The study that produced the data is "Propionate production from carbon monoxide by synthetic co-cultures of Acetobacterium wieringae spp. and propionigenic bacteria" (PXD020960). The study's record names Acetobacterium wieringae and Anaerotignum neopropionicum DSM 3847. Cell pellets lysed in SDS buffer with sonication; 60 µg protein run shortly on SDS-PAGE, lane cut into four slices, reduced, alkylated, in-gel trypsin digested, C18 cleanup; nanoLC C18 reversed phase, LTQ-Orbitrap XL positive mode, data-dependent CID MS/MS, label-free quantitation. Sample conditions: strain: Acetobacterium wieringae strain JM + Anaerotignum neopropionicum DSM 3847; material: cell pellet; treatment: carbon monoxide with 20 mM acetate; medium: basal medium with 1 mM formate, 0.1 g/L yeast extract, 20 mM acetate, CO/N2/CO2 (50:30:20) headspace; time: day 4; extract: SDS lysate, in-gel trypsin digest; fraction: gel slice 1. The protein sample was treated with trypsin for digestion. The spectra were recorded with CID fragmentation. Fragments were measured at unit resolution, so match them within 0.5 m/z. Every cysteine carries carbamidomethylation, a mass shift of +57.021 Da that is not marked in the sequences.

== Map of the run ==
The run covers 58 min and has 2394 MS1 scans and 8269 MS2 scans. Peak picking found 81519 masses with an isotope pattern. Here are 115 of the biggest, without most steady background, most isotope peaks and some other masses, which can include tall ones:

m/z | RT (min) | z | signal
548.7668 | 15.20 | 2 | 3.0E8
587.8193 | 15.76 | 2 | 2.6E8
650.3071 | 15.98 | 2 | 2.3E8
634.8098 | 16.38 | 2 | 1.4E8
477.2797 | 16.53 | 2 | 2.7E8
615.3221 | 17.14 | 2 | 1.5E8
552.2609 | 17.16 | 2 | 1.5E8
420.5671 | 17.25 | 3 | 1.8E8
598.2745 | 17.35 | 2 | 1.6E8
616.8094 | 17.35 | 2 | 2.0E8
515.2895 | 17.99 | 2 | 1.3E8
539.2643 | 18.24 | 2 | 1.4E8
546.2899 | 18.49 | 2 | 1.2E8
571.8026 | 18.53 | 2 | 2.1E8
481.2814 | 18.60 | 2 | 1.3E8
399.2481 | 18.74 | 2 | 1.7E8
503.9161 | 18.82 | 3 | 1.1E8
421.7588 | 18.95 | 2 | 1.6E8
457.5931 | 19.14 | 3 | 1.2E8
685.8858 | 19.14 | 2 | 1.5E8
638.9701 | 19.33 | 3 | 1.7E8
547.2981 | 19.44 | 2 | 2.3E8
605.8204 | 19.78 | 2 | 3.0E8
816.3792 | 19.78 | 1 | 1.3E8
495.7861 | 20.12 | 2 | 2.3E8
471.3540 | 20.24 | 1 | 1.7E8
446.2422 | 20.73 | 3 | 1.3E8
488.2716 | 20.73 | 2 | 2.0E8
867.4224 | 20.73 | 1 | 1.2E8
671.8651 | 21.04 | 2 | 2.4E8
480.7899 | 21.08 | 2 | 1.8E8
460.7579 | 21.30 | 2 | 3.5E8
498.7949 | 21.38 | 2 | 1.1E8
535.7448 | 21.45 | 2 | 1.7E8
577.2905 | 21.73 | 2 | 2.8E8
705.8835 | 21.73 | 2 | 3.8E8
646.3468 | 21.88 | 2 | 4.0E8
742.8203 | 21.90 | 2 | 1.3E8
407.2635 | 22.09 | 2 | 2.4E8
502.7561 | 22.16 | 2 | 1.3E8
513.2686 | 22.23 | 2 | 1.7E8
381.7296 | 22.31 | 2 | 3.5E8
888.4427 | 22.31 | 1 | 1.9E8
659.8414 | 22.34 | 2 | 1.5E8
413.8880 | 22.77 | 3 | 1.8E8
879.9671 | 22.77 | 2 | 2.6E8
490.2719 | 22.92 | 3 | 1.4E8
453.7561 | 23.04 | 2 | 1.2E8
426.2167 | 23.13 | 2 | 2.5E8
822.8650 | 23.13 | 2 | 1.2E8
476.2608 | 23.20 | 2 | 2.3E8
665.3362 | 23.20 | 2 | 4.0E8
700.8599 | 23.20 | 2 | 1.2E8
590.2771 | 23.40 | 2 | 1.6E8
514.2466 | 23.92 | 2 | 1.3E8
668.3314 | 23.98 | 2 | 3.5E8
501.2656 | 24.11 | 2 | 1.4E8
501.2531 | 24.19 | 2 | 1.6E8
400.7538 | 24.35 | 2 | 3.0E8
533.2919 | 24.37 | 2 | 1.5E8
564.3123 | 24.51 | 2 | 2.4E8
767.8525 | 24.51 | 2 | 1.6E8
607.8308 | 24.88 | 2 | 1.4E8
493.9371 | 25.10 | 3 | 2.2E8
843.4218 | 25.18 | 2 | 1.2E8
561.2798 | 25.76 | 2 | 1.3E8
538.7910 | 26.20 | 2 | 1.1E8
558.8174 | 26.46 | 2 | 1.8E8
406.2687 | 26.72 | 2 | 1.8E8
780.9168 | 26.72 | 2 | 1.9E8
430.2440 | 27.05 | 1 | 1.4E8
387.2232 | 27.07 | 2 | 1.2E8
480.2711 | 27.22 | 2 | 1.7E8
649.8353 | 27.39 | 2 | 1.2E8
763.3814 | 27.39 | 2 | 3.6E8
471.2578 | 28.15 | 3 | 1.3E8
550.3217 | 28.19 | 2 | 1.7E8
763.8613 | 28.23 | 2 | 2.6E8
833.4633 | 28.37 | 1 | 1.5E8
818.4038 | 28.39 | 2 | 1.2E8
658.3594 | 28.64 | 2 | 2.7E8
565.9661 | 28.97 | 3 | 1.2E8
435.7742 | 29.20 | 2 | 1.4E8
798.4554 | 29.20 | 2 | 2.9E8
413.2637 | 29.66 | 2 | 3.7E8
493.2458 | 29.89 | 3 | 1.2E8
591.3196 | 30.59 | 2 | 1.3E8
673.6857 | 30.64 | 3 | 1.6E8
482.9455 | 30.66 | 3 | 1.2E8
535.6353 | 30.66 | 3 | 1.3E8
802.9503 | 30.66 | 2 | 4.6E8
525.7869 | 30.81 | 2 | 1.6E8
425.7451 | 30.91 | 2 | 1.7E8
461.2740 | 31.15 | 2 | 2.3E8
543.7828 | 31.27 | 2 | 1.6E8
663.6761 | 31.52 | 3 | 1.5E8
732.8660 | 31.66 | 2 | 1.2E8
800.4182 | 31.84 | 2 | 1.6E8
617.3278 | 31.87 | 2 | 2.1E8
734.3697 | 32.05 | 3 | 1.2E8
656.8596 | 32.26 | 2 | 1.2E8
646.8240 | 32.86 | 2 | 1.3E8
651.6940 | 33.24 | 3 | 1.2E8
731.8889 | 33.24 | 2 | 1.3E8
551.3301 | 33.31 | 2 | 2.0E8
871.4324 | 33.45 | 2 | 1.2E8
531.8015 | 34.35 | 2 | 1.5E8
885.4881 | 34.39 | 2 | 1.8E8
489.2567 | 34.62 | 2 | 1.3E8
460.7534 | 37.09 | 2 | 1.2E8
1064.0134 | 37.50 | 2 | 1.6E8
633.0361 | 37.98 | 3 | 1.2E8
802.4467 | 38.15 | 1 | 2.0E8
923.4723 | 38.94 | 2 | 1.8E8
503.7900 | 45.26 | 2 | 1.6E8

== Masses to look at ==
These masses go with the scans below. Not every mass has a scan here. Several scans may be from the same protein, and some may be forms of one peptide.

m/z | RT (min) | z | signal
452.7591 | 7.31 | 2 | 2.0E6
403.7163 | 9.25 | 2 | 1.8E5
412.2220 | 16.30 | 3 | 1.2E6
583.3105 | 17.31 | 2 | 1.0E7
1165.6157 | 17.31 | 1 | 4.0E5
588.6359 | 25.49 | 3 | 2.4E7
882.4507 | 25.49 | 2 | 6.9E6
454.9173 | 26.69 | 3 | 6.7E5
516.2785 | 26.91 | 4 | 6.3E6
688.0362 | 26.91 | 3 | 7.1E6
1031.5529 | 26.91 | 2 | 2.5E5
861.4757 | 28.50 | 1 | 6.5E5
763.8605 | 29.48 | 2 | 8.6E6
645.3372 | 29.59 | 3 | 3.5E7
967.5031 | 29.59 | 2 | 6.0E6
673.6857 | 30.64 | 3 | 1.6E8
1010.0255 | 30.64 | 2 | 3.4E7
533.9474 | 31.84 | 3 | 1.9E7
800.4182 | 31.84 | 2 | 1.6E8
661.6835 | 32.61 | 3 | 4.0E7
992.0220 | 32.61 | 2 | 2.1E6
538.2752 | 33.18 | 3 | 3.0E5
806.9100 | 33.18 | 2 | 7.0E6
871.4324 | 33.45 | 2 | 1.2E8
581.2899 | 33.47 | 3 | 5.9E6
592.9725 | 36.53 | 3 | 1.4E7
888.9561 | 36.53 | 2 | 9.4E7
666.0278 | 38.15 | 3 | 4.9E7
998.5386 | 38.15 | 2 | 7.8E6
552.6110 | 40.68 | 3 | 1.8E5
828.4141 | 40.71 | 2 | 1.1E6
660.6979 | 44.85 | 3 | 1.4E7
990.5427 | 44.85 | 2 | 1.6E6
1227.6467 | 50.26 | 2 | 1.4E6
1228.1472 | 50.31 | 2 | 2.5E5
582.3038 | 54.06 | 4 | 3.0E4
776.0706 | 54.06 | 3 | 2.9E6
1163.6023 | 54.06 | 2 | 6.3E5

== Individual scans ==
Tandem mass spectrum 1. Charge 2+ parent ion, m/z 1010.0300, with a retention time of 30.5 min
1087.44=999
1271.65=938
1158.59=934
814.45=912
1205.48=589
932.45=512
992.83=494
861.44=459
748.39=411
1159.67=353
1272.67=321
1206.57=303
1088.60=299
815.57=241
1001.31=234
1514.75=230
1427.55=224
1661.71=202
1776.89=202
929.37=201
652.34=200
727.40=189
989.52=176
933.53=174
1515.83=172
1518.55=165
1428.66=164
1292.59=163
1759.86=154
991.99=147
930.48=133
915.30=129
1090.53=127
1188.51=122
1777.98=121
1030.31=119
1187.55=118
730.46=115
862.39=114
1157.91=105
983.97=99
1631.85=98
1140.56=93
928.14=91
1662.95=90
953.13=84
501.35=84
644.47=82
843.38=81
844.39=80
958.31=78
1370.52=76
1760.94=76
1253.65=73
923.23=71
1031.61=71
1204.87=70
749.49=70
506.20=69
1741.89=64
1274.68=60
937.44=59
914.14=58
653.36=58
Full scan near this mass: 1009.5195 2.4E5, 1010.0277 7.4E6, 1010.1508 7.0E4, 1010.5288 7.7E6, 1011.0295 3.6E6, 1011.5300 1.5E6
Possible sequences:
- NKDFSGVIAGTDSPELQLK: 0.99
Interpreted peaks: 501.35: y4; 727.40: y6; 730.46: b7-H2O; 748.39: b7; 749.49: b7 isotope; 814.45: y7; 815.57: y7 isotope; 843.38: b8-H2O; 861.44: b8; 862.39: b8 isotope; 929.37: y8; 930.48: y8 isotope; 932.45: b9; 933.53: b9 isotope; 937.44: b18^2; 953.13: y18^2; 989.52: b10; 1001.31: parent-H2O^2; 1087.44: y10; 1088.60: y10 isotope; 1090.53: b11; 1140.56: y11-H2O; 1158.59: y11; 1159.67: y11 isotope; 1187.55: b12-H2O; 1188.51: b12-NH3; 1205.48: b12; 1206.57: b12 isotope; 1253.65: y12-H2O; 1271.65: y12; 1272.67: y12 isotope; 1274.68: b13-H2O; 1292.59: b13; 1514.75: y15; 1515.83: y15 isotope; 1518.55: b15; 1631.85: b16; 1661.71: y16; 1741.89: b17-H2O; 1759.86: b17; 1760.94: b17 isotope; 1776.89: y17; 1777.98: y17 isotope

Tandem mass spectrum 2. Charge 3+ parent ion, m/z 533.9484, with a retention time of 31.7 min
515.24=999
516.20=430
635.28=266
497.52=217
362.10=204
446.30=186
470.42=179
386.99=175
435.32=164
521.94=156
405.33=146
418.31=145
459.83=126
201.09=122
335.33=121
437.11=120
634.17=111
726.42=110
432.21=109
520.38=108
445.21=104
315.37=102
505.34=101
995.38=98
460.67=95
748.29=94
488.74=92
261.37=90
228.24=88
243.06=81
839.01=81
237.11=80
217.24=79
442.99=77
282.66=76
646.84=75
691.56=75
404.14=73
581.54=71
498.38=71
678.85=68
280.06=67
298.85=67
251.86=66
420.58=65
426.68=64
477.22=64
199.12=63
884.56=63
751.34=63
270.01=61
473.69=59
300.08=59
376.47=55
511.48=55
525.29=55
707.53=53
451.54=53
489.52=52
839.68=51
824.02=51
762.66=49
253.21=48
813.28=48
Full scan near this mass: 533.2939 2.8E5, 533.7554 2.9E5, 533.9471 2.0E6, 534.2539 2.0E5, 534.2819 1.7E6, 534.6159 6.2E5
Possible sequences:
- VTGVDYLTSYSVAPK: 0.90
Interpreted peaks: 201.09: b2; 315.37: y3; 376.47: y7^2; 426.68: y8^2; 459.83: b9-H2O^2; 635.28: b6; 678.85: b13^2; 748.29: b7; 751.34: y7

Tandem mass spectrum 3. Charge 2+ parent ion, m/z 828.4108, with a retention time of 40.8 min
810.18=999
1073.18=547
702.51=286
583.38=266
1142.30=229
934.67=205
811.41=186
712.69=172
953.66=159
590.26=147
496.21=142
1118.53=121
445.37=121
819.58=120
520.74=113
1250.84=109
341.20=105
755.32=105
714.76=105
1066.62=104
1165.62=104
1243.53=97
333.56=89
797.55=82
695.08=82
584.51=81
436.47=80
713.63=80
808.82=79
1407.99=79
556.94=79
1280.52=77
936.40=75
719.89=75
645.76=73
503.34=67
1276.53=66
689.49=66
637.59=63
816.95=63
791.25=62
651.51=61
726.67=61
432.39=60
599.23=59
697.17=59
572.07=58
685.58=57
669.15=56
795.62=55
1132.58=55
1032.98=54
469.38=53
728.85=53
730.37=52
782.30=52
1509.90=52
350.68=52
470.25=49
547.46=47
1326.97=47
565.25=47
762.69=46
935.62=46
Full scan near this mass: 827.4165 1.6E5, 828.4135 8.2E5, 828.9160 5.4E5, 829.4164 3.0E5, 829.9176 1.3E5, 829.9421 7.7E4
Possible sequences:
- DDLFVIQLESTM(+15.99)TK: 0.99
Interpreted peaks: 496.21: y4; 565.25: y5-H2O; 583.38: y5; 584.51: y5 isotope; 590.26: b5; 685.58: b6-H2O; 819.58: parent-H2O^2; 936.40: y8-NH3; 953.66: y8; 1066.62: y9; 1132.58: a10; 1165.62: y10; 1243.53: b11-H2O; 1509.90: b13

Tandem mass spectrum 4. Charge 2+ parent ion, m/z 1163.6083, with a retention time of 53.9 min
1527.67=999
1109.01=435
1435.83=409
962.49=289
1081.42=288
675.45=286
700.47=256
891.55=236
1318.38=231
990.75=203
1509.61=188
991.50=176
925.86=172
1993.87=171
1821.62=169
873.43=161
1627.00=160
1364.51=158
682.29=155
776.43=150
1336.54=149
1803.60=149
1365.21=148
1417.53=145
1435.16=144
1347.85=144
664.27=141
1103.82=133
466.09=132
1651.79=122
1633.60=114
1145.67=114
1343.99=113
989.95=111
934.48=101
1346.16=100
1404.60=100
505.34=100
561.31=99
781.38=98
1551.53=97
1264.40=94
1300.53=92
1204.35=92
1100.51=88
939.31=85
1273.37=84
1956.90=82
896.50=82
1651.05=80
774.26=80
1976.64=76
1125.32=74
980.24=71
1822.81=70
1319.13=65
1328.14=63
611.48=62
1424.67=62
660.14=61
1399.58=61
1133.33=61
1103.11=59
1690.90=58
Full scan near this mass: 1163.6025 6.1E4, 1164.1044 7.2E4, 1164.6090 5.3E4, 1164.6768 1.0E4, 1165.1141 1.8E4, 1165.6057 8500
Possible sequences:
- AVSVDDLVYCTIVDTGITASVK: 0.90
Interpreted peaks: 505.34: y5; 675.45: y7; 682.29: b7-H2O; 700.47: b7; 776.43: y8; 781.38: b8-H2O; 873.43: y9-H2O; 891.55: y9; 934.48: a9; 962.49: b9; 990.75: y10; 1103.82: y11; 1336.54: b12; 1364.51: y13; 1435.83: b13; 1527.67: y14; 1627.00: y15; 1651.79: b15; 1690.90: b16-H2O; 1993.87: b19

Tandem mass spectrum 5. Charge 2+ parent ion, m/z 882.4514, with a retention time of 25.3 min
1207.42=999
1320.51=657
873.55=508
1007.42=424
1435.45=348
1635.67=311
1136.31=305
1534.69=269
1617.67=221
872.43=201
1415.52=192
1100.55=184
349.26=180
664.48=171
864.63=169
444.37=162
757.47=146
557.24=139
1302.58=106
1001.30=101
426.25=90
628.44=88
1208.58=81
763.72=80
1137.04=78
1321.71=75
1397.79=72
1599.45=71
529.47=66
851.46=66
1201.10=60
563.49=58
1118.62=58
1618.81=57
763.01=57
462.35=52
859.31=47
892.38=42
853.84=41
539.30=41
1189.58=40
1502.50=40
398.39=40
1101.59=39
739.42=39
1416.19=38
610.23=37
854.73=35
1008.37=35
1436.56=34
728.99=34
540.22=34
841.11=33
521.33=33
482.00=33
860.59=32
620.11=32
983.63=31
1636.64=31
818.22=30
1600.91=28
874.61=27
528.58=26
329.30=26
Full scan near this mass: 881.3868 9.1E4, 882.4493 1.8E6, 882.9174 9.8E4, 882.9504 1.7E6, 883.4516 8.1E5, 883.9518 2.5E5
Possible sequences:
- KTVDIAEDEVTTLSDK: 0.99
Interpreted peaks: 329.30: b3; 349.26: y3; 426.25: b4-H2O; 444.37: b4; 462.35: y4; 529.47: a5; 539.30: b5-H2O; 557.24: b5; 563.49: y5; 610.23: b6-H2O; 628.44: b6; 664.48: y6; 739.42: b7-H2O; 757.47: b7; 872.43: b8; 873.55: parent-H2O^2; 892.38: y8; 1001.30: b9; 1007.42: y9; 1008.37: y9 isotope; 1100.55: b10; 1101.59: b10 isotope; 1136.31: y10; 1189.58: y11-H2O; 1207.42: y11; 1208.58: y11 isotope; 1302.58: b12; 1320.51: y12; 1321.71: y12 isotope; 1397.79: b13-H2O; 1415.52: b13; 1435.45: y13; 1436.56: y13 isotope; 1502.50: b14; 1534.69: y14; 1617.67: b15; 1635.67: y15; 1636.64: y15 isotope

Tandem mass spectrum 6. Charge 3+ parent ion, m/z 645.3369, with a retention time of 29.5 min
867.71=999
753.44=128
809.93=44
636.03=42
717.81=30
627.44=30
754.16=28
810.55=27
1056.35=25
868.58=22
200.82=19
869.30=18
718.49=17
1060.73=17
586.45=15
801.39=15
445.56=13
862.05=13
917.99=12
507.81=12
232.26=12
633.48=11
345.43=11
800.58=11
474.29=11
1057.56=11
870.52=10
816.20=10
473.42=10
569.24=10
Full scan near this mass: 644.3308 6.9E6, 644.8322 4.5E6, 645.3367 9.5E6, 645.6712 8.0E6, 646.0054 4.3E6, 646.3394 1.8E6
Possible sequences:
- TVDIAEDEVTTLSDKGIK: 0.90
Interpreted peaks: 717.81: y13^2; 753.44: y14^2; 867.71: y16^2

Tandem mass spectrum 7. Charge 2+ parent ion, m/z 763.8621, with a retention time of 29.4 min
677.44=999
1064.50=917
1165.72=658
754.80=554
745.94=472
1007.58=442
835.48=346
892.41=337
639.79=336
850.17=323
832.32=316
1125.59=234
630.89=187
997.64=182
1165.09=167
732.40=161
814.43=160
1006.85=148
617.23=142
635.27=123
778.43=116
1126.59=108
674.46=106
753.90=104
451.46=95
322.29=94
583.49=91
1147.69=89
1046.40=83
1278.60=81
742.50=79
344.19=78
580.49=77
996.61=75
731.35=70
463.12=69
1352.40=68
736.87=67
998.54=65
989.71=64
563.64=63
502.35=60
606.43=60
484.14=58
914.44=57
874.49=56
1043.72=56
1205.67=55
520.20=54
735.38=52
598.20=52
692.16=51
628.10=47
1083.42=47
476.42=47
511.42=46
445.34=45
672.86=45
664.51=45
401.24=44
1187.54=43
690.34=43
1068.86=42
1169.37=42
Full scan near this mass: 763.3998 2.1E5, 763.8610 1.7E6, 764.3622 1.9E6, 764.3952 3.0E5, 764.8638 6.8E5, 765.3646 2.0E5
Possible sequences:
- FTITGDGGTPEEFR: 0.99
Interpreted peaks: 322.29: y2; 344.19: b3-H2O; 445.34: b4-H2O; 451.46: y3; 463.12: b4; 502.35: b5-H2O; 520.20: b5; 580.49: y4; 583.49: y11^2; 617.23: b6-H2O; 630.89: y12-H2O^2; 635.27: b6; 639.79: y12^2; 674.46: b7-H2O; 677.44: y5; 690.34: y13^2; 731.35: b8-H2O; 754.80: parent-H2O^2; 778.43: y6; 832.32: b9-H2O; 835.48: y7; 874.49: y8-H2O; 892.41: y8; 1007.58: y9; 1046.40: y10-H2O; 1064.50: y10; 1147.69: y11-H2O; 1165.72: y11; 1187.54: b12-H2O; 1205.67: b12; 1278.60: y12

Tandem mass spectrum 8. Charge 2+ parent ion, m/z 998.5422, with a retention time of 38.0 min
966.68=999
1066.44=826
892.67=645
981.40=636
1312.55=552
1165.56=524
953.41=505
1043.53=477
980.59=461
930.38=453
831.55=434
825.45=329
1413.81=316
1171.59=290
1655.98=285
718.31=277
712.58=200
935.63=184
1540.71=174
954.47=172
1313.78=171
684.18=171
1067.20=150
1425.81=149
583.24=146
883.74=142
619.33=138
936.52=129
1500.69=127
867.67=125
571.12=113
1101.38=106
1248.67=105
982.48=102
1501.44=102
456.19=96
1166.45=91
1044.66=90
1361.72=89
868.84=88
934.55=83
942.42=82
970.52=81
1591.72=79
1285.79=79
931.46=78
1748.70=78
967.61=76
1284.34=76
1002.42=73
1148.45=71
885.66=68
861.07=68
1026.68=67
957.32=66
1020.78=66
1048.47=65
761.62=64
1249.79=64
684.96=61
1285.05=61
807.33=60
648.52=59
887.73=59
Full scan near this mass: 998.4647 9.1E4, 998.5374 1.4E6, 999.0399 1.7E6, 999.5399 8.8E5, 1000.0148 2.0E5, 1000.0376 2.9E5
Compared with scan 3, the neutral mass is about 340.26 Da heavier. Shared peaks include that scan's y5, y8, y9 and y10. Shifted by that mass: that scan's b5 to 930.38 (b8 here).
Possible sequences:
- LVKDDLFVIQLESTM(+15.99)TK: 0.99
Interpreted peaks: 456.19: b4; 571.12: b5; 583.24: y5; 684.18: b6; 807.33: y7-H2O; 825.45: y7; 831.55: b7; 892.67: y15^2; 930.38: b8; 931.46: b8 isotope; 942.42: y16^2; 953.41: y8; 954.47: y8 isotope; 1026.68: b9-NH3; 1043.53: b9; 1044.66: b9 isotope; 1048.47: y9-H2O; 1066.44: y9; 1148.45: y10-NH3; 1165.56: y10; 1166.45: y10 isotope; 1171.59: b10; 1312.55: y11; 1413.81: b12; 1425.81: y12; 1500.69: b13; 1540.71: y13; 1655.98: y14; 1748.70: b15

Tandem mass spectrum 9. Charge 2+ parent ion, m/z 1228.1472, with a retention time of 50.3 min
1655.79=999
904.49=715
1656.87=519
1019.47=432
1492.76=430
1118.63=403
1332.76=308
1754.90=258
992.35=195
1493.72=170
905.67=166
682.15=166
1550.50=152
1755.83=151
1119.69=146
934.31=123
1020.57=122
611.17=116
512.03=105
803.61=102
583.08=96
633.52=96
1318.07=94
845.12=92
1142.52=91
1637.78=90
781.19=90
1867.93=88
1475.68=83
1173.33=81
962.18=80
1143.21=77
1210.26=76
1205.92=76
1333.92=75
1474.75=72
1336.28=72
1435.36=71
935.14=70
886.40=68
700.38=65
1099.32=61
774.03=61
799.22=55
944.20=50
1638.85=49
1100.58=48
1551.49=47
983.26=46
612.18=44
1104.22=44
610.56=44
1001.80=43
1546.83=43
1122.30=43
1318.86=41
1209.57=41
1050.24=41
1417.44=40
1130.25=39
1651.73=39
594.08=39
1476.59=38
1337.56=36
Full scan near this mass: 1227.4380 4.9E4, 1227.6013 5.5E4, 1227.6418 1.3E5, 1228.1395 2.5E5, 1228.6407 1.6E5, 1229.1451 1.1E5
Possible sequences:
- AVSVDDLVYCTIVDTGITASVKK isolated at M+1: 0.99
Interpreted peaks: 633.52: y6; 700.38: b7; 803.61: y8; 886.40: y9-H2O; 904.49: y9; 905.67: y9 isotope; 934.31: a9 or y17^2; 992.35: y18^2; 1019.47: y10; 1020.57: y10 isotope; 1100.58: y11-H2O; 1118.63: y11; 1119.69: y11 isotope; 1142.52: y21^2; 1332.76: y13; 1333.92: y13 isotope; 1474.75: y14-H2O; 1475.68: y14-NH3; 1476.59: y14-NH3 isotope; 1492.76: y14; 1493.72: y14 isotope; 1637.78: y15-H2O; 1651.73: b15; 1655.79: y15; 1656.87: y15 isotope; 1754.90: y16; 1755.83: y16 isotope; 1867.93: y17

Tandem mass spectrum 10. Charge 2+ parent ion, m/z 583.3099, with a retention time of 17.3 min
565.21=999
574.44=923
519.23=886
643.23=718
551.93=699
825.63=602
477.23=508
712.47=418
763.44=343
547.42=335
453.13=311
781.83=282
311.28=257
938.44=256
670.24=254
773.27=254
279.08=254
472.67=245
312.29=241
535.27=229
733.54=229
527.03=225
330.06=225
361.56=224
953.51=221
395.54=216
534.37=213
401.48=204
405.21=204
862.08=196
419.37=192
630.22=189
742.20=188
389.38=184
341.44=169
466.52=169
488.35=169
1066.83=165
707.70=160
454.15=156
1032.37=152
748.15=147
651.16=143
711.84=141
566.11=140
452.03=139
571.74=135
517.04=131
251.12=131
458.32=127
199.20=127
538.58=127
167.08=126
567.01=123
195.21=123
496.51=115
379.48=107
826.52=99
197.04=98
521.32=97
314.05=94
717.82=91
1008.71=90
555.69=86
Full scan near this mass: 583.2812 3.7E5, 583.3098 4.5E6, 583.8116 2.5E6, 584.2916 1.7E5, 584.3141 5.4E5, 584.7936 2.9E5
Compared with scan 8, this peptide measures about 830.46 Da lighter. Recurring here: that scan's y7 and y8. Moved by the same mass, divided by the ion's charge: that scan's b10 to 341.44 (b3 here), y15^2 to 477.23 (y8^2 here).
Possible sequences:
- VIQLESTM(+15.99)TK: 0.98
Interpreted peaks: 195.21: b2-H2O; 341.44: b3; 477.23: y8^2; 496.51: y4; 574.44: parent-H2O^2; 712.47: y6; 825.63: y7; 826.52: y7 isotope; 953.51: y8

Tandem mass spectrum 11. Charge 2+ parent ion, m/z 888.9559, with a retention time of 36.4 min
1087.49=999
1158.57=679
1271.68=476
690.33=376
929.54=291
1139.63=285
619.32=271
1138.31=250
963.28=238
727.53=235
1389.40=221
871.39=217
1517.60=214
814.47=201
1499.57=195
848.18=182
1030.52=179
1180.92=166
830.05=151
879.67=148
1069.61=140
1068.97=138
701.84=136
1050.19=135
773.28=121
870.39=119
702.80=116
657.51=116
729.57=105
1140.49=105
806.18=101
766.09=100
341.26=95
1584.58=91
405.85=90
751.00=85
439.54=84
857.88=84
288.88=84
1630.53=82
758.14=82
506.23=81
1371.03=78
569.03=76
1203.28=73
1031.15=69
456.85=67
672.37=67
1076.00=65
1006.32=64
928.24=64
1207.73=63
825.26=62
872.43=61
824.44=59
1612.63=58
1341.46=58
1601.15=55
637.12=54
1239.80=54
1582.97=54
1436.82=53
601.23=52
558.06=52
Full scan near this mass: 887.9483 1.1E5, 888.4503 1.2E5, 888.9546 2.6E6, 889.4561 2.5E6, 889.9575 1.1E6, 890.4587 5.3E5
Against scan 1, this peptide measures about 242.15 Da lighter. Recurring here: scan 1's y6, y7, y8, y10, y11 and y12. Shifted by that mass: scan 1's b7 to 506.23 (b5 here), b8 to 619.32 (b6 here), b9 to 690.33 (b7 here), b11 to 848.18 (b9 here), b12 to 963.28 (b10 here).
Possible sequences:
- DFSGVIAGTDSPELQLK: 0.99
Interpreted peaks: 506.23: b5; 601.23: b6-H2O; 619.32: b6; 672.37: b7-H2O; 690.33: b7; 727.53: y6; 758.14: y15^2; 814.47: y7; 848.18: b9; 929.54: y8; 963.28: b10; 1030.52: y9; 1069.61: y10-H2O; 1087.49: y10; 1158.57: y11; 1271.68: y12; 1389.40: b14; 1499.57: b15-H2O; 1517.60: b15; 1612.63: b16-H2O; 1630.53: b16

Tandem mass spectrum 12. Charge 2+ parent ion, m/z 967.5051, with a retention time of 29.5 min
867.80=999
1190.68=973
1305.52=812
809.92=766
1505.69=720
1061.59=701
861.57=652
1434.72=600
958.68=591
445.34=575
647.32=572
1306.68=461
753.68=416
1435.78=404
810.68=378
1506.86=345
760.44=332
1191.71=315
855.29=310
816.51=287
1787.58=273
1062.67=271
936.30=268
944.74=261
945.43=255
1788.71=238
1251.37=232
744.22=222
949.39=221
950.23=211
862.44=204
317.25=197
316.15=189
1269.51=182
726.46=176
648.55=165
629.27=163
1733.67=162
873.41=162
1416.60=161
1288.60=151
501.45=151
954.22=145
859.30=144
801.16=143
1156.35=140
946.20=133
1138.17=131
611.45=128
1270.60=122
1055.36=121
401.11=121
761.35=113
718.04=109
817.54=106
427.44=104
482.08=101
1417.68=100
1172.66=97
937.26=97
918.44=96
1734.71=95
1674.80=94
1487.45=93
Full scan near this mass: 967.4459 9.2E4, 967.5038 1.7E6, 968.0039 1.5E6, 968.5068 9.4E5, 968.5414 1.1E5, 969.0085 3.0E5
The same neutral mass as scan 6, in a different charge state and at about the same time. Shared peaks include that scan's y13^2, y14^2 and y16^2.
Possible sequences:
- TVDIAEDEVTTLSDKGIK: 0.99
Interpreted peaks: 316.15: b3; 317.25: y3; 445.34: y4; 629.27: b6; 647.32: y6; 718.04: y13^2; 744.22: b7; 753.68: y14^2; 760.44: y7; 761.35: y7 isotope; 809.92: y15^2; 855.29: b8-H2O; 861.57: y8; 862.44: y8 isotope; 867.80: y16^2; 873.41: b8; 945.43: y9-NH3; 958.68: parent-H2O^2; 1061.59: y10; 1062.67: y10 isotope; 1172.66: y11-H2O; 1190.68: y11; 1191.71: y11 isotope; 1269.51: b12-H2O; 1270.60: b12-H2O isotope; 1288.60: y12-NH3; 1305.52: y12; 1306.68: y12 isotope; 1434.72: y13; 1435.78: y13 isotope; 1505.69: y14; 1506.86: y14 isotope; 1674.80: b16

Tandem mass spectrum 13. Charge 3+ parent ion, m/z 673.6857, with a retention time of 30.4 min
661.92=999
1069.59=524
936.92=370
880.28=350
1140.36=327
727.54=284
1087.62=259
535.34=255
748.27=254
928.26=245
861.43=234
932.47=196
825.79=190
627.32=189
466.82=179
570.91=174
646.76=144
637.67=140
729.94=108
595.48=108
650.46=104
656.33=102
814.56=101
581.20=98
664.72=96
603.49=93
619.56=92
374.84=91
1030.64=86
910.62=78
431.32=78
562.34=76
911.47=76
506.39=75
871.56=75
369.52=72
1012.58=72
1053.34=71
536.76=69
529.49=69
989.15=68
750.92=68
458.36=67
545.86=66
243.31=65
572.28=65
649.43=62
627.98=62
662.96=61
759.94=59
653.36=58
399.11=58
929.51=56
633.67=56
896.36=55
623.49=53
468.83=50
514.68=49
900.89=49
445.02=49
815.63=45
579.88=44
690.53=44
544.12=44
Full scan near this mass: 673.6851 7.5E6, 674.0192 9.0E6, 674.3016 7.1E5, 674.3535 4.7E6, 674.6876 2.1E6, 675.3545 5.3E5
Same neutral mass as scan 1, at another charge and at about the same time. The peaks in common include that scan's b7, b8, b9, y6, y7, y8 and y10.
Possible sequences:
- NKDFSGVIAGTDSPELQLK: 0.99
Interpreted peaks: 374.84: b7^2; 431.32: b8^2; 466.82: b9^2; 535.34: y10-H2O^2; 545.86: b11^2; 570.91: y11-H2O^2; 579.88: y11^2; 603.49: b12^2; 627.32: y12-H2O^2; 646.76: b13^2; 649.43: b6; 727.54: y6; 748.27: b7; 759.94: b15^2; 814.56: y7; 815.63: y7 isotope; 861.43: b8; 880.28: b17^2; 928.26: b18-H2O^2; 929.51: y8; 932.47: b9; 936.92: b18^2; 1012.58: y9-H2O; 1030.64: y9; 1087.62: y10

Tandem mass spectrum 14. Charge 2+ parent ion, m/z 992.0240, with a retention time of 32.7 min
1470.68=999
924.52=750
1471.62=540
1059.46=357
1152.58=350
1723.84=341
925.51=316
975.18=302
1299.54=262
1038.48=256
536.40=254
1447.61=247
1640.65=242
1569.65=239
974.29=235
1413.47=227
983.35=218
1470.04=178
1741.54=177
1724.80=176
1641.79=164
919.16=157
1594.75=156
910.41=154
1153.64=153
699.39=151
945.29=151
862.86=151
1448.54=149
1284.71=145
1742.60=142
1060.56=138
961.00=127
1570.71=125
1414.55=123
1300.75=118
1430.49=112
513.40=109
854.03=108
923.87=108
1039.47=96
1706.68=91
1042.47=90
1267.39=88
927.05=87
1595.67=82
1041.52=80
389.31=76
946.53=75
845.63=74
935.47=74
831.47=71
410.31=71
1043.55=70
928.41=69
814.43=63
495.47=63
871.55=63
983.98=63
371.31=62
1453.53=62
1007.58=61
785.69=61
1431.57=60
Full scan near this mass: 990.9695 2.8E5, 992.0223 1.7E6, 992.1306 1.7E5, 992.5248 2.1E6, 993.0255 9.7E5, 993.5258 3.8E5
Possible sequences:
- IKTAVGNFNNPQYFELK: 0.99
Interpreted peaks: 371.31: y3-H2O; 389.31: y3; 495.47: b5-H2O; 513.40: b5; 536.40: y4; 699.39: y5; 785.69: y13^2; 814.43: b8-NH3; 831.47: b8; 871.55: y15^2; 919.16: b16^2; 924.52: y7; 925.51: y7 isotope; 928.41: b9-NH3; 935.47: y16^2; 945.29: b9; 1038.48: y8; 1039.47: y8 isotope; 1041.52: b10-H2O; 1042.47: b10-NH3; 1043.55: b10-NH3 isotope; 1059.46: b10; 1060.56: b10 isotope; 1152.58: y9; 1153.64: y9 isotope; 1284.71: b12; 1299.54: y10; 1413.47: y11; 1414.55: y11 isotope; 1430.49: b13-NH3; 1431.57: b13-NH3 isotope; 1447.61: b13; 1448.54: b13 isotope; 1453.53: y12-NH3; 1470.68: y12; 1471.62: y12 isotope; 1569.65: y13; 1570.71: y13 isotope; 1594.75: b14; 1595.67: b14 isotope; 1640.65: y14; 1641.79: y14 isotope; 1706.68: b15-NH3; 1723.84: b15; 1724.80: b15 isotope; 1741.54: y15; 1742.60: y15 isotope

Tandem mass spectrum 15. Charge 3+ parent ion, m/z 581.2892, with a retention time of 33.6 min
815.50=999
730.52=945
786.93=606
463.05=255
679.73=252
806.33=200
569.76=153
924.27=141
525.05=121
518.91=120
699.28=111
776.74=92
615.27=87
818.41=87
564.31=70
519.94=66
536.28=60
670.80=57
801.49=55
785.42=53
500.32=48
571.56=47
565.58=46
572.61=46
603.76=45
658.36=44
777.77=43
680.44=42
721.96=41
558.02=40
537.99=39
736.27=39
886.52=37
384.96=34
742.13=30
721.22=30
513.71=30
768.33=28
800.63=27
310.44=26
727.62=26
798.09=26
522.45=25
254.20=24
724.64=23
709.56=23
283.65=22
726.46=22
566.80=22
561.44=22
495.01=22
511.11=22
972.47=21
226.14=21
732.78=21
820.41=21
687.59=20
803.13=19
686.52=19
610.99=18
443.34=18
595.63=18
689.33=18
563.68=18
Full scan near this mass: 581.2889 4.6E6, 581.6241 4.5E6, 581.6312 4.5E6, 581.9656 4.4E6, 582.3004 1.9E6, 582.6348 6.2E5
Against scan 14, this peptide measures about 241.19 Da lighter. The peaks in common include that scan's y4, y5, y7 and y13^2. Moved by the same mass: that scan's b10 to 818.41 (b8 here).
Possible sequences:
- TAVGNFNNPQYFELK: 0.99
Interpreted peaks: 254.20: b3-H2O; 463.05: y7^2; 536.28: y4; 699.28: y5; 776.74: y13-H2O^2 or y13-NH3^2; 785.42: y13^2; 818.41: b8; 924.27: y7

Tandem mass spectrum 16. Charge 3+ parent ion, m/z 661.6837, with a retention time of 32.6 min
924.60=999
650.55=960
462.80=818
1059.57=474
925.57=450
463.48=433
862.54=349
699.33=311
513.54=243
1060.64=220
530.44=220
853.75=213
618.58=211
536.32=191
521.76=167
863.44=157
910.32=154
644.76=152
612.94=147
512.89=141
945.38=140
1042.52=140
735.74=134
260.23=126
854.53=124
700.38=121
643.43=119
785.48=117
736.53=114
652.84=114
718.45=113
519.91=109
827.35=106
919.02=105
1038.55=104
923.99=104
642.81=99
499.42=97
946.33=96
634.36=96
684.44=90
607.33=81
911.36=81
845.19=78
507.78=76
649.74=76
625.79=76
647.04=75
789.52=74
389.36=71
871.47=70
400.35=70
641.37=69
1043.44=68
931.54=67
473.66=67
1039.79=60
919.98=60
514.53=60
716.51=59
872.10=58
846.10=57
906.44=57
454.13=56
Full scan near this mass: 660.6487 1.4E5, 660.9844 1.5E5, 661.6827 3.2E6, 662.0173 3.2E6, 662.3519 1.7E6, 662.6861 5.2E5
The same neutral mass as scan 14, at another charge and at about the same time. Recurring here: scan 14's b16^2, y3, y4, y5, y7, y8, y13^2 and y15^2.
Possible sequences:
- IKTAVGNFNNPQYFELK: 0.99
Interpreted peaks: 260.23: y2; 389.36: y3; 462.80: y7^2; 513.54: b5; 514.53: b5 isotope; 519.91: y8^2; 530.44: b10^2; 536.32: y4; 641.37: y10-H2O^2; 642.81: b12^2; 650.55: y10^2; 684.44: b7; 699.33: y5; 700.38: y5 isotope; 735.74: y12^2; 785.48: y13^2; 827.35: y6; 862.54: b15^2; 871.47: y15^2; 906.44: y7-H2O; 919.02: b16^2; 924.60: y7; 925.57: y7 isotope; 945.38: b9; 946.33: b9 isotope; 1038.55: y8; 1059.57: b10; 1060.64: b10 isotope

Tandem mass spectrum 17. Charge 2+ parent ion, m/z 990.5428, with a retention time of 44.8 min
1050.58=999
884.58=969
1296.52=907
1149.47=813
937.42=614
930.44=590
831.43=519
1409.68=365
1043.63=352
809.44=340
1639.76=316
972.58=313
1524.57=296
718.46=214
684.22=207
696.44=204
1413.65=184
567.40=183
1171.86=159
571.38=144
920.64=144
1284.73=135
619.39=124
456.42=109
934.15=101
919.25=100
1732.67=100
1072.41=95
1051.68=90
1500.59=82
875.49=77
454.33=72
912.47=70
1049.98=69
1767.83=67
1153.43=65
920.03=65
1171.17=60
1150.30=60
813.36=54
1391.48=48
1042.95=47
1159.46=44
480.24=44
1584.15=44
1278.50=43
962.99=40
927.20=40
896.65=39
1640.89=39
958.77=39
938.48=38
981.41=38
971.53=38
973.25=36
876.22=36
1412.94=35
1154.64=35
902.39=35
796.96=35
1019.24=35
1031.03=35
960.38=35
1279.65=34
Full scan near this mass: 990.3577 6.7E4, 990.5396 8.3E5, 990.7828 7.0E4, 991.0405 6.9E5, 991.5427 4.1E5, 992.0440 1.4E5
Against scan 8, this peptide measures about 16.00 Da lighter. The peaks in common include that scan's b5, b6, b7, b8, b9, b10, b12 and b13. Moved by the same mass: scan 8's b15 to 1732.67, y5 to 567.40, y7 to 809.44, y8 to 937.42, y9 to 1050.58.
Possible sequences:
- LVKDDLFVIQLESTMTK: 0.99
Interpreted peaks: 456.42: b4; 480.24: y4; 567.40: y5; 571.38: b5; 684.22: b6; 696.44: y6; 809.44: y7; 813.36: b7-H2O; 831.43: b7; 884.58: y15^2; 912.47: b8-H2O; 930.44: b8; 934.15: y16^2; 937.42: y8; 938.48: y8 isotope; 981.41: parent-H2O^2; 1043.63: b9; 1050.58: y9; 1051.68: y9 isotope; 1149.47: y10; 1150.30: y10 isotope; 1171.86: b10; 1278.50: y11-H2O; 1284.73: b11; 1296.52: y11; 1409.68: y12; 1413.65: b12; 1500.59: b13; 1524.57: y13; 1639.76: y14; 1640.89: y14 isotope; 1732.67: b15; 1767.83: y15

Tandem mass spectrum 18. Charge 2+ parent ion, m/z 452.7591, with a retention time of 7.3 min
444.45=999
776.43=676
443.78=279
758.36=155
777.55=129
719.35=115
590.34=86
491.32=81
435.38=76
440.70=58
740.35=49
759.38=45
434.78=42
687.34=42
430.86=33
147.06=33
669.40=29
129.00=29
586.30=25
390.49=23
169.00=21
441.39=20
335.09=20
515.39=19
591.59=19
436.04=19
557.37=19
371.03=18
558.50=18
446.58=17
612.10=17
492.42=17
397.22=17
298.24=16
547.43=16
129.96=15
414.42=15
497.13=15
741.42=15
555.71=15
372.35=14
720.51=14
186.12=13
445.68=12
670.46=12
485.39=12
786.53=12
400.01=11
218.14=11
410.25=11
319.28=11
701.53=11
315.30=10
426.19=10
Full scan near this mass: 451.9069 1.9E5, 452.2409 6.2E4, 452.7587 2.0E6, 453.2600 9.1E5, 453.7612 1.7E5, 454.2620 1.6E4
Possible sequences:
- KGEVTATAK: 0.99
Interpreted peaks: 129.00: y1-H2O; 147.06: y1; 169.00: b2-NH3; 443.78: parent-H2O^2; 491.32: y5; 492.42: y5 isotope; 586.30: b6; 590.34: y6; 669.40: b7-H2O; 670.46: b7-H2O isotope; 687.34: b7; 719.35: y7; 720.51: y7 isotope; 740.35: b8-H2O; 758.36: b8; 776.43: y8; 777.55: y8 isotope

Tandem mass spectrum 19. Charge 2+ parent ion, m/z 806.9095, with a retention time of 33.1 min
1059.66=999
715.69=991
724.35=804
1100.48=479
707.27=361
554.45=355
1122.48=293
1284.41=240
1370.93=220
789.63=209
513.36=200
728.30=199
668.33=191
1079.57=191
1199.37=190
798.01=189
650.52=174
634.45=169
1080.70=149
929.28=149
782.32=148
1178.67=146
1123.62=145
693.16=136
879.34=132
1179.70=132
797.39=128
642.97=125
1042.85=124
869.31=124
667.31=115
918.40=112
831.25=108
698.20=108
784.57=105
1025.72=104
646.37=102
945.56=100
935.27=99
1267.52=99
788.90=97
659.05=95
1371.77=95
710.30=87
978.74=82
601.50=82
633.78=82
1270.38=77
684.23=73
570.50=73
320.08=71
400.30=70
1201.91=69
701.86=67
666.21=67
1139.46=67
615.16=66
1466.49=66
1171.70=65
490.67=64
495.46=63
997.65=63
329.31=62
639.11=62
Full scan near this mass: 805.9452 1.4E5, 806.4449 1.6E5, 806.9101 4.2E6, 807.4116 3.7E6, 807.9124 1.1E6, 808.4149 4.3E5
Relative to scan 16, this peptide measures about 370.22 Da lighter. The peaks in common include scan 16's b5, b7, b9, b10 and b12^2. Shifted by that mass: scan 16's y5 to 329.31 (y2 here), y7 to 554.45 (y4 here), y8 to 668.33 (y5 here).
Possible sequences:
- IKTAVGNFNNPQYF: 0.99
Interpreted peaks: 329.31: y2; 495.46: b5-H2O; 513.36: b5; 554.45: y4; 570.50: b6; 642.97: b12^2; 666.21: b7-H2O; 667.31: b7-NH3; 668.33: y5; 684.23: b7; 724.35: b13^2; 782.32: y6; 798.01: parent-H2O^2; 929.28: y7; 945.56: b9; 1059.66: b10; 1100.48: y9; 1139.46: b11-NH3; 1199.37: y10; 1267.52: b12-NH3

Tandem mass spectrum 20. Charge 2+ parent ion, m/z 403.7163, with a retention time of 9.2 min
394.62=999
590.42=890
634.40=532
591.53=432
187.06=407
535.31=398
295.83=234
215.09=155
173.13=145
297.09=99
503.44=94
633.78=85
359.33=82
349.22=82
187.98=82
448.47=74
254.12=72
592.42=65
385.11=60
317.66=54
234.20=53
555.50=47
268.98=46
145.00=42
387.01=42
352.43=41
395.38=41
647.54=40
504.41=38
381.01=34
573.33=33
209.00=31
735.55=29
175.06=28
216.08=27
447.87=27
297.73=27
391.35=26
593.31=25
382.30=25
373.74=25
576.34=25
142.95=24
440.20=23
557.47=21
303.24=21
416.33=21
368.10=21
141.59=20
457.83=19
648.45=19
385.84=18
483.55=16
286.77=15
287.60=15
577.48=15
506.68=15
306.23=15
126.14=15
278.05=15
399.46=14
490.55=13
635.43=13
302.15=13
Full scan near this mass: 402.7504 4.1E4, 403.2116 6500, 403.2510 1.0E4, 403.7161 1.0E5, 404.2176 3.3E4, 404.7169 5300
Possible sequences:
- ATVSVDSK: 0.99
Interpreted peaks: 173.13: b2; 234.20: y2; 254.12: b3-H2O; 349.22: y3; 359.33: b4; 394.62: parent-H2O^2; 535.31: y5; 573.33: b6; 634.40: y6; 635.43: y6 isotope; 735.55: y7

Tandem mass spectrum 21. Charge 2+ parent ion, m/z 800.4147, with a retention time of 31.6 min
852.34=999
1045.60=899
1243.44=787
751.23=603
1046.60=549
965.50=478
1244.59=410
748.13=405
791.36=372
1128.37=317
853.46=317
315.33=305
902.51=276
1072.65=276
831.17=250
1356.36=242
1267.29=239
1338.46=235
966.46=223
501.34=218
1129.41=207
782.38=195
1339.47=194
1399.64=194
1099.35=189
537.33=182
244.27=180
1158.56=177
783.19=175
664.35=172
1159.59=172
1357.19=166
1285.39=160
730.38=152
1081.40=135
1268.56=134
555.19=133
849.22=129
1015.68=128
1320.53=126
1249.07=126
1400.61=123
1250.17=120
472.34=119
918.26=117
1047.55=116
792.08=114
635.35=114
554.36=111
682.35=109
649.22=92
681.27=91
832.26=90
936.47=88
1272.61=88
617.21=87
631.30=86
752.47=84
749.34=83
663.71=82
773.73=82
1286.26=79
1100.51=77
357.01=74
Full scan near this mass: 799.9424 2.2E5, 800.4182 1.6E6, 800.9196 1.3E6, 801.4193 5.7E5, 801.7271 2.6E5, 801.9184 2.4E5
Same neutral mass as scan 2, at another charge and at about the same time. Recurring here: scan 2's b6, b7, y3 and y7.
Possible sequences:
- VTGVDYLTSYSVAPK: 0.99
Interpreted peaks: 315.33: y3; 357.01: b4; 501.34: y5; 617.21: b6-H2O; 635.35: b6; 664.35: y6; 748.13: b7; 751.23: y7; 791.36: parent-H2O^2; 831.17: b8-H2O; 832.26: b8-H2O isotope; 849.22: b8; 852.34: y8; 853.46: y8 isotope; 918.26: b9-H2O; 936.47: b9; 965.50: y9; 966.46: y9 isotope; 1081.40: b10-H2O; 1099.35: b10; 1100.51: b10 isotope; 1128.37: y10; 1129.41: y10 isotope; 1243.44: y11; 1244.59: y11 isotope; 1285.39: b12; 1286.26: b12 isotope; 1338.46: b13-H2O; 1339.47: b13-H2O isotope; 1356.36: b13; 1357.19: b13 isotope; 1399.64: y13; 1400.61: y13 isotope

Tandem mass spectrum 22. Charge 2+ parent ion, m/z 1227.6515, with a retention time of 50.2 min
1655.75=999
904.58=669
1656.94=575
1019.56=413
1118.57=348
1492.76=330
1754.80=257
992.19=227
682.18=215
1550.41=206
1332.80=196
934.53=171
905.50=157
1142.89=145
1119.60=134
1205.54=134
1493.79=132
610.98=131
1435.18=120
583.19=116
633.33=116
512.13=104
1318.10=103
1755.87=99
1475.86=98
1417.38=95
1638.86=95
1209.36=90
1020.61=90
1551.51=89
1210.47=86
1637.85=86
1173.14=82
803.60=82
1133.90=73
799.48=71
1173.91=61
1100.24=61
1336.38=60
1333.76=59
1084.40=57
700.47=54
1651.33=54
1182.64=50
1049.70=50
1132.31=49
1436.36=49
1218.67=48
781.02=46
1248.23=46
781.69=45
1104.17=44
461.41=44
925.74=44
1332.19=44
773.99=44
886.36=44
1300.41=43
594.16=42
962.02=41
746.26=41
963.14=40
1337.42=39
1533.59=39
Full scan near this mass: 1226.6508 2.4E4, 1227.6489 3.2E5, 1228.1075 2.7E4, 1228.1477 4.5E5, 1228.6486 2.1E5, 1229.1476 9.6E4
Relative to scan 4, this peptide measures about 128.09 Da heavier. Recurring here: that scan's b7. Shifted by that mass: that scan's y5 to 633.33 (y6 here), y7 to 803.60 (y8 here), y8 to 904.58 (y9 here), y9 to 1019.56 (y10 here), y10 to 1118.57 (y11 here).
Possible sequences:
- AVSVDDLVYCTIVDTGITASVKK: 0.99
Interpreted peaks: 461.41: y4; 633.33: y6; 682.18: b7-H2O; 700.47: b7; 746.26: y7; 799.48: b8; 803.60: y8; 886.36: y9-H2O; 904.58: y9; 905.50: y9 isotope; 934.53: a9 or y17^2; 992.19: y18^2; 1019.56: y10; 1020.61: y10 isotope; 1049.70: y19^2; 1118.57: y11; 1119.60: y11 isotope; 1142.89: y21^2; 1205.54: b11-H2O; 1218.67: parent-H2O^2; 1332.80: y13; 1333.76: y13 isotope; 1475.86: y14-NH3; 1492.76: y14; 1493.79: y14 isotope; 1637.85: y15-H2O; 1638.86: y15-NH3; 1655.75: y15; 1656.94: y15 isotope; 1754.80: y16; 1755.87: y16 isotope

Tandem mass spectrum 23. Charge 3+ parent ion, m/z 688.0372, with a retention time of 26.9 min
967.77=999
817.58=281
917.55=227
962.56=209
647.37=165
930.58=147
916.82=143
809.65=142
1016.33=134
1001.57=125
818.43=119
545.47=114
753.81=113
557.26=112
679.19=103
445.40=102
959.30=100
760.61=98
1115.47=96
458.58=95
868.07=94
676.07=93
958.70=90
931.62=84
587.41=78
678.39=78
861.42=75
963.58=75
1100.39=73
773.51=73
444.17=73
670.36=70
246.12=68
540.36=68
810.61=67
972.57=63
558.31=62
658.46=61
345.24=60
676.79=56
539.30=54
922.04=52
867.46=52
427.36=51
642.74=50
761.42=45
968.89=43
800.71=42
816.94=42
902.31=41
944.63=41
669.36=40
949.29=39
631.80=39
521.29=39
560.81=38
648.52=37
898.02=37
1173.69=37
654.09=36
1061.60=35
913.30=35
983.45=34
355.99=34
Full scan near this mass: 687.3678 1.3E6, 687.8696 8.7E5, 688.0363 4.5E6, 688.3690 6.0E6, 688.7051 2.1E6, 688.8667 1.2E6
Against scan 12, this peptide measures about 128.09 Da heavier. Shared peaks include scan 12's y4, y6, y7, y10, y14^2 and y16^2. Shifted by that mass: scan 12's b8 to 1001.57 (b9 here).
Possible sequences:
- KTVDIAEDEVTTLSDKGIK: 0.99
Interpreted peaks: 445.40: y4; 557.26: b5; 647.37: y6; 648.52: y6 isotope; 753.81: y14^2; 760.61: y7; 761.42: y7 isotope; 809.65: b15^2; 867.46: y16^2; 916.82: y17^2; 958.70: b18^2 or y18-H2O^2; 962.56: y9; 963.58: y9 isotope; 967.77: y18^2; 1001.57: b9; 1061.60: y10

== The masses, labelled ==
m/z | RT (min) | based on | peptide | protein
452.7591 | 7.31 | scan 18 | KGEVTATAK | Copper amine oxidase-like N-terminal domain-containing protein (A0A136WHZ4)
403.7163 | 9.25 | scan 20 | ATVSVDSK | Copper amine oxidase-like N-terminal domain-containing protein (A0A136WHZ4)
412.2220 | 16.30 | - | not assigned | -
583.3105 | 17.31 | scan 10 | VIQLESTM(+15.99)TK | Copper amine oxidase-like N-terminal domain-containing protein (A0A136WHZ4)
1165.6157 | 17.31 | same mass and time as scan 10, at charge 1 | VIQLESTM(+15.99)TK | Copper amine oxidase-like N-terminal domain-containing protein (A0A136WHZ4)
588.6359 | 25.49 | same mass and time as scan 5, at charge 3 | KTVDIAEDEVTTLSDK | Copper amine oxidase-like N-terminal domain-containing protein (A0A136WHZ4)
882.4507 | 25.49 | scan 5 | KTVDIAEDEVTTLSDK | Copper amine oxidase-like N-terminal domain-containing protein (A0A136WHZ4)
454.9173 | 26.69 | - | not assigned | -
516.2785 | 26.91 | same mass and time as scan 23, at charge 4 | KTVDIAEDEVTTLSDKGIK | Copper amine oxidase-like N-terminal domain-containing protein (A0A136WHZ4)
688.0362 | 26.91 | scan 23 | KTVDIAEDEVTTLSDKGIK | Copper amine oxidase-like N-terminal domain-containing protein (A0A136WHZ4)
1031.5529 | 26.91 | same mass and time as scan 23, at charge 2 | KTVDIAEDEVTTLSDKGIK | Copper amine oxidase-like N-terminal domain-containing protein (A0A136WHZ4)
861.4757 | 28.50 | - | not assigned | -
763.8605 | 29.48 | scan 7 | FTITGDGGTPEEFR | Copper amine oxidase-like N-terminal domain-containing protein (A0A136WHZ4)
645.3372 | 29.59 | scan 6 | TVDIAEDEVTTLSDKGIK | Copper amine oxidase-like N-terminal domain-containing protein (A0A136WHZ4)
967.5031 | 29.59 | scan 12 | TVDIAEDEVTTLSDKGIK | Copper amine oxidase-like N-terminal domain-containing protein (A0A136WHZ4)
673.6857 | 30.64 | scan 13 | NKDFSGVIAGTDSPELQLK | Copper amine oxidase-like N-terminal domain-containing protein (A0A136WHZ4)
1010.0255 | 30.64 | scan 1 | NKDFSGVIAGTDSPELQLK | Copper amine oxidase-like N-terminal domain-containing protein (A0A136WHZ4)
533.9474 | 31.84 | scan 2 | VTGVDYLTSYSVAPK | Copper amine oxidase-like N-terminal domain-containing protein (A0A136WHZ4)
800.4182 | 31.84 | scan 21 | VTGVDYLTSYSVAPK | Copper amine oxidase-like N-terminal domain-containing protein (A0A136WHZ4)
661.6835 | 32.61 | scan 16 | IKTAVGNFNNPQYFELK | Copper amine oxidase-like N-terminal domain-containing protein (A0A136WHZ4)
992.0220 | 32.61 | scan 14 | IKTAVGNFNNPQYFELK | Copper amine oxidase-like N-terminal domain-containing protein (A0A136WHZ4)
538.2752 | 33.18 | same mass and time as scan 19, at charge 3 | IKTAVGNFNNPQYF | Copper amine oxidase-like N-terminal domain-containing protein (A0A136WHZ4)
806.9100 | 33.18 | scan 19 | IKTAVGNFNNPQYF | Copper amine oxidase-like N-terminal domain-containing protein (A0A136WHZ4)
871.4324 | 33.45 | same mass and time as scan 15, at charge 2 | TAVGNFNNPQYFELK | Copper amine oxidase-like N-terminal domain-containing protein (A0A136WHZ4)
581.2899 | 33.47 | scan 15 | TAVGNFNNPQYFELK | Copper amine oxidase-like N-terminal domain-containing protein (A0A136WHZ4)
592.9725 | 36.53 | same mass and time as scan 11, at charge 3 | DFSGVIAGTDSPELQLK | Copper amine oxidase-like N-terminal domain-containing protein (A0A136WHZ4)
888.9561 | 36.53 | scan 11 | DFSGVIAGTDSPELQLK | Copper amine oxidase-like N-terminal domain-containing protein (A0A136WHZ4)
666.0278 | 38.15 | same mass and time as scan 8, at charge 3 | LVKDDLFVIQLESTM(+15.99)TK | Copper amine oxidase-like N-terminal domain-containing protein (A0A136WHZ4)
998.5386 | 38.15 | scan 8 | LVKDDLFVIQLESTM(+15.99)TK | Copper amine oxidase-like N-terminal domain-containing protein (A0A136WHZ4)
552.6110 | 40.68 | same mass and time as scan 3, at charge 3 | DDLFVIQLESTM(+15.99)TK | Copper amine oxidase-like N-terminal domain-containing protein (A0A136WHZ4)
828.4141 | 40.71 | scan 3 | DDLFVIQLESTM(+15.99)TK | Copper amine oxidase-like N-terminal domain-containing protein (A0A136WHZ4)
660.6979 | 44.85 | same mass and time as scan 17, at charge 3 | LVKDDLFVIQLESTMTK | Copper amine oxidase-like N-terminal domain-containing protein (A0A136WHZ4)
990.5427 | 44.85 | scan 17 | LVKDDLFVIQLESTMTK | Copper amine oxidase-like N-terminal domain-containing protein (A0A136WHZ4)
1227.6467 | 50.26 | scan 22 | AVSVDDLVYCTIVDTGITASVKK | Copper amine oxidase-like N-terminal domain-containing protein (A0A136WHZ4)
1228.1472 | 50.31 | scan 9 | AVSVDDLVYCTIVDTGITASVKK isolated at M+1 | Copper amine oxidase-like N-terminal domain-containing protein (A0A136WHZ4)
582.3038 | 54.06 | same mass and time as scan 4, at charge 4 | AVSVDDLVYCTIVDTGITASVK | Copper amine oxidase-like N-terminal domain-containing protein (A0A136WHZ4)
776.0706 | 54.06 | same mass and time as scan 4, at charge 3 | AVSVDDLVYCTIVDTGITASVK | Copper amine oxidase-like N-terminal domain-containing protein (A0A136WHZ4)
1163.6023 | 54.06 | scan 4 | AVSVDDLVYCTIVDTGITASVK | Copper amine oxidase-like N-terminal domain-containing protein (A0A136WHZ4)

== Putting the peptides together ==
- Scans 1, 2, 3, 4, 5, 6, 7, 8, 9, 10, 11, 12, 13, 14, 15, 16, 17, 18, 19, 20, 21, 22 and 23: 17 peptides of Copper amine oxidase-like N-terminal domain-containing protein (CLNEO_01590, A0A136WHZ4, Anaerotignum neopropionicum). These scans cover residues 25-33, 41-74, 151-181 and 188-253 of its 802 residues.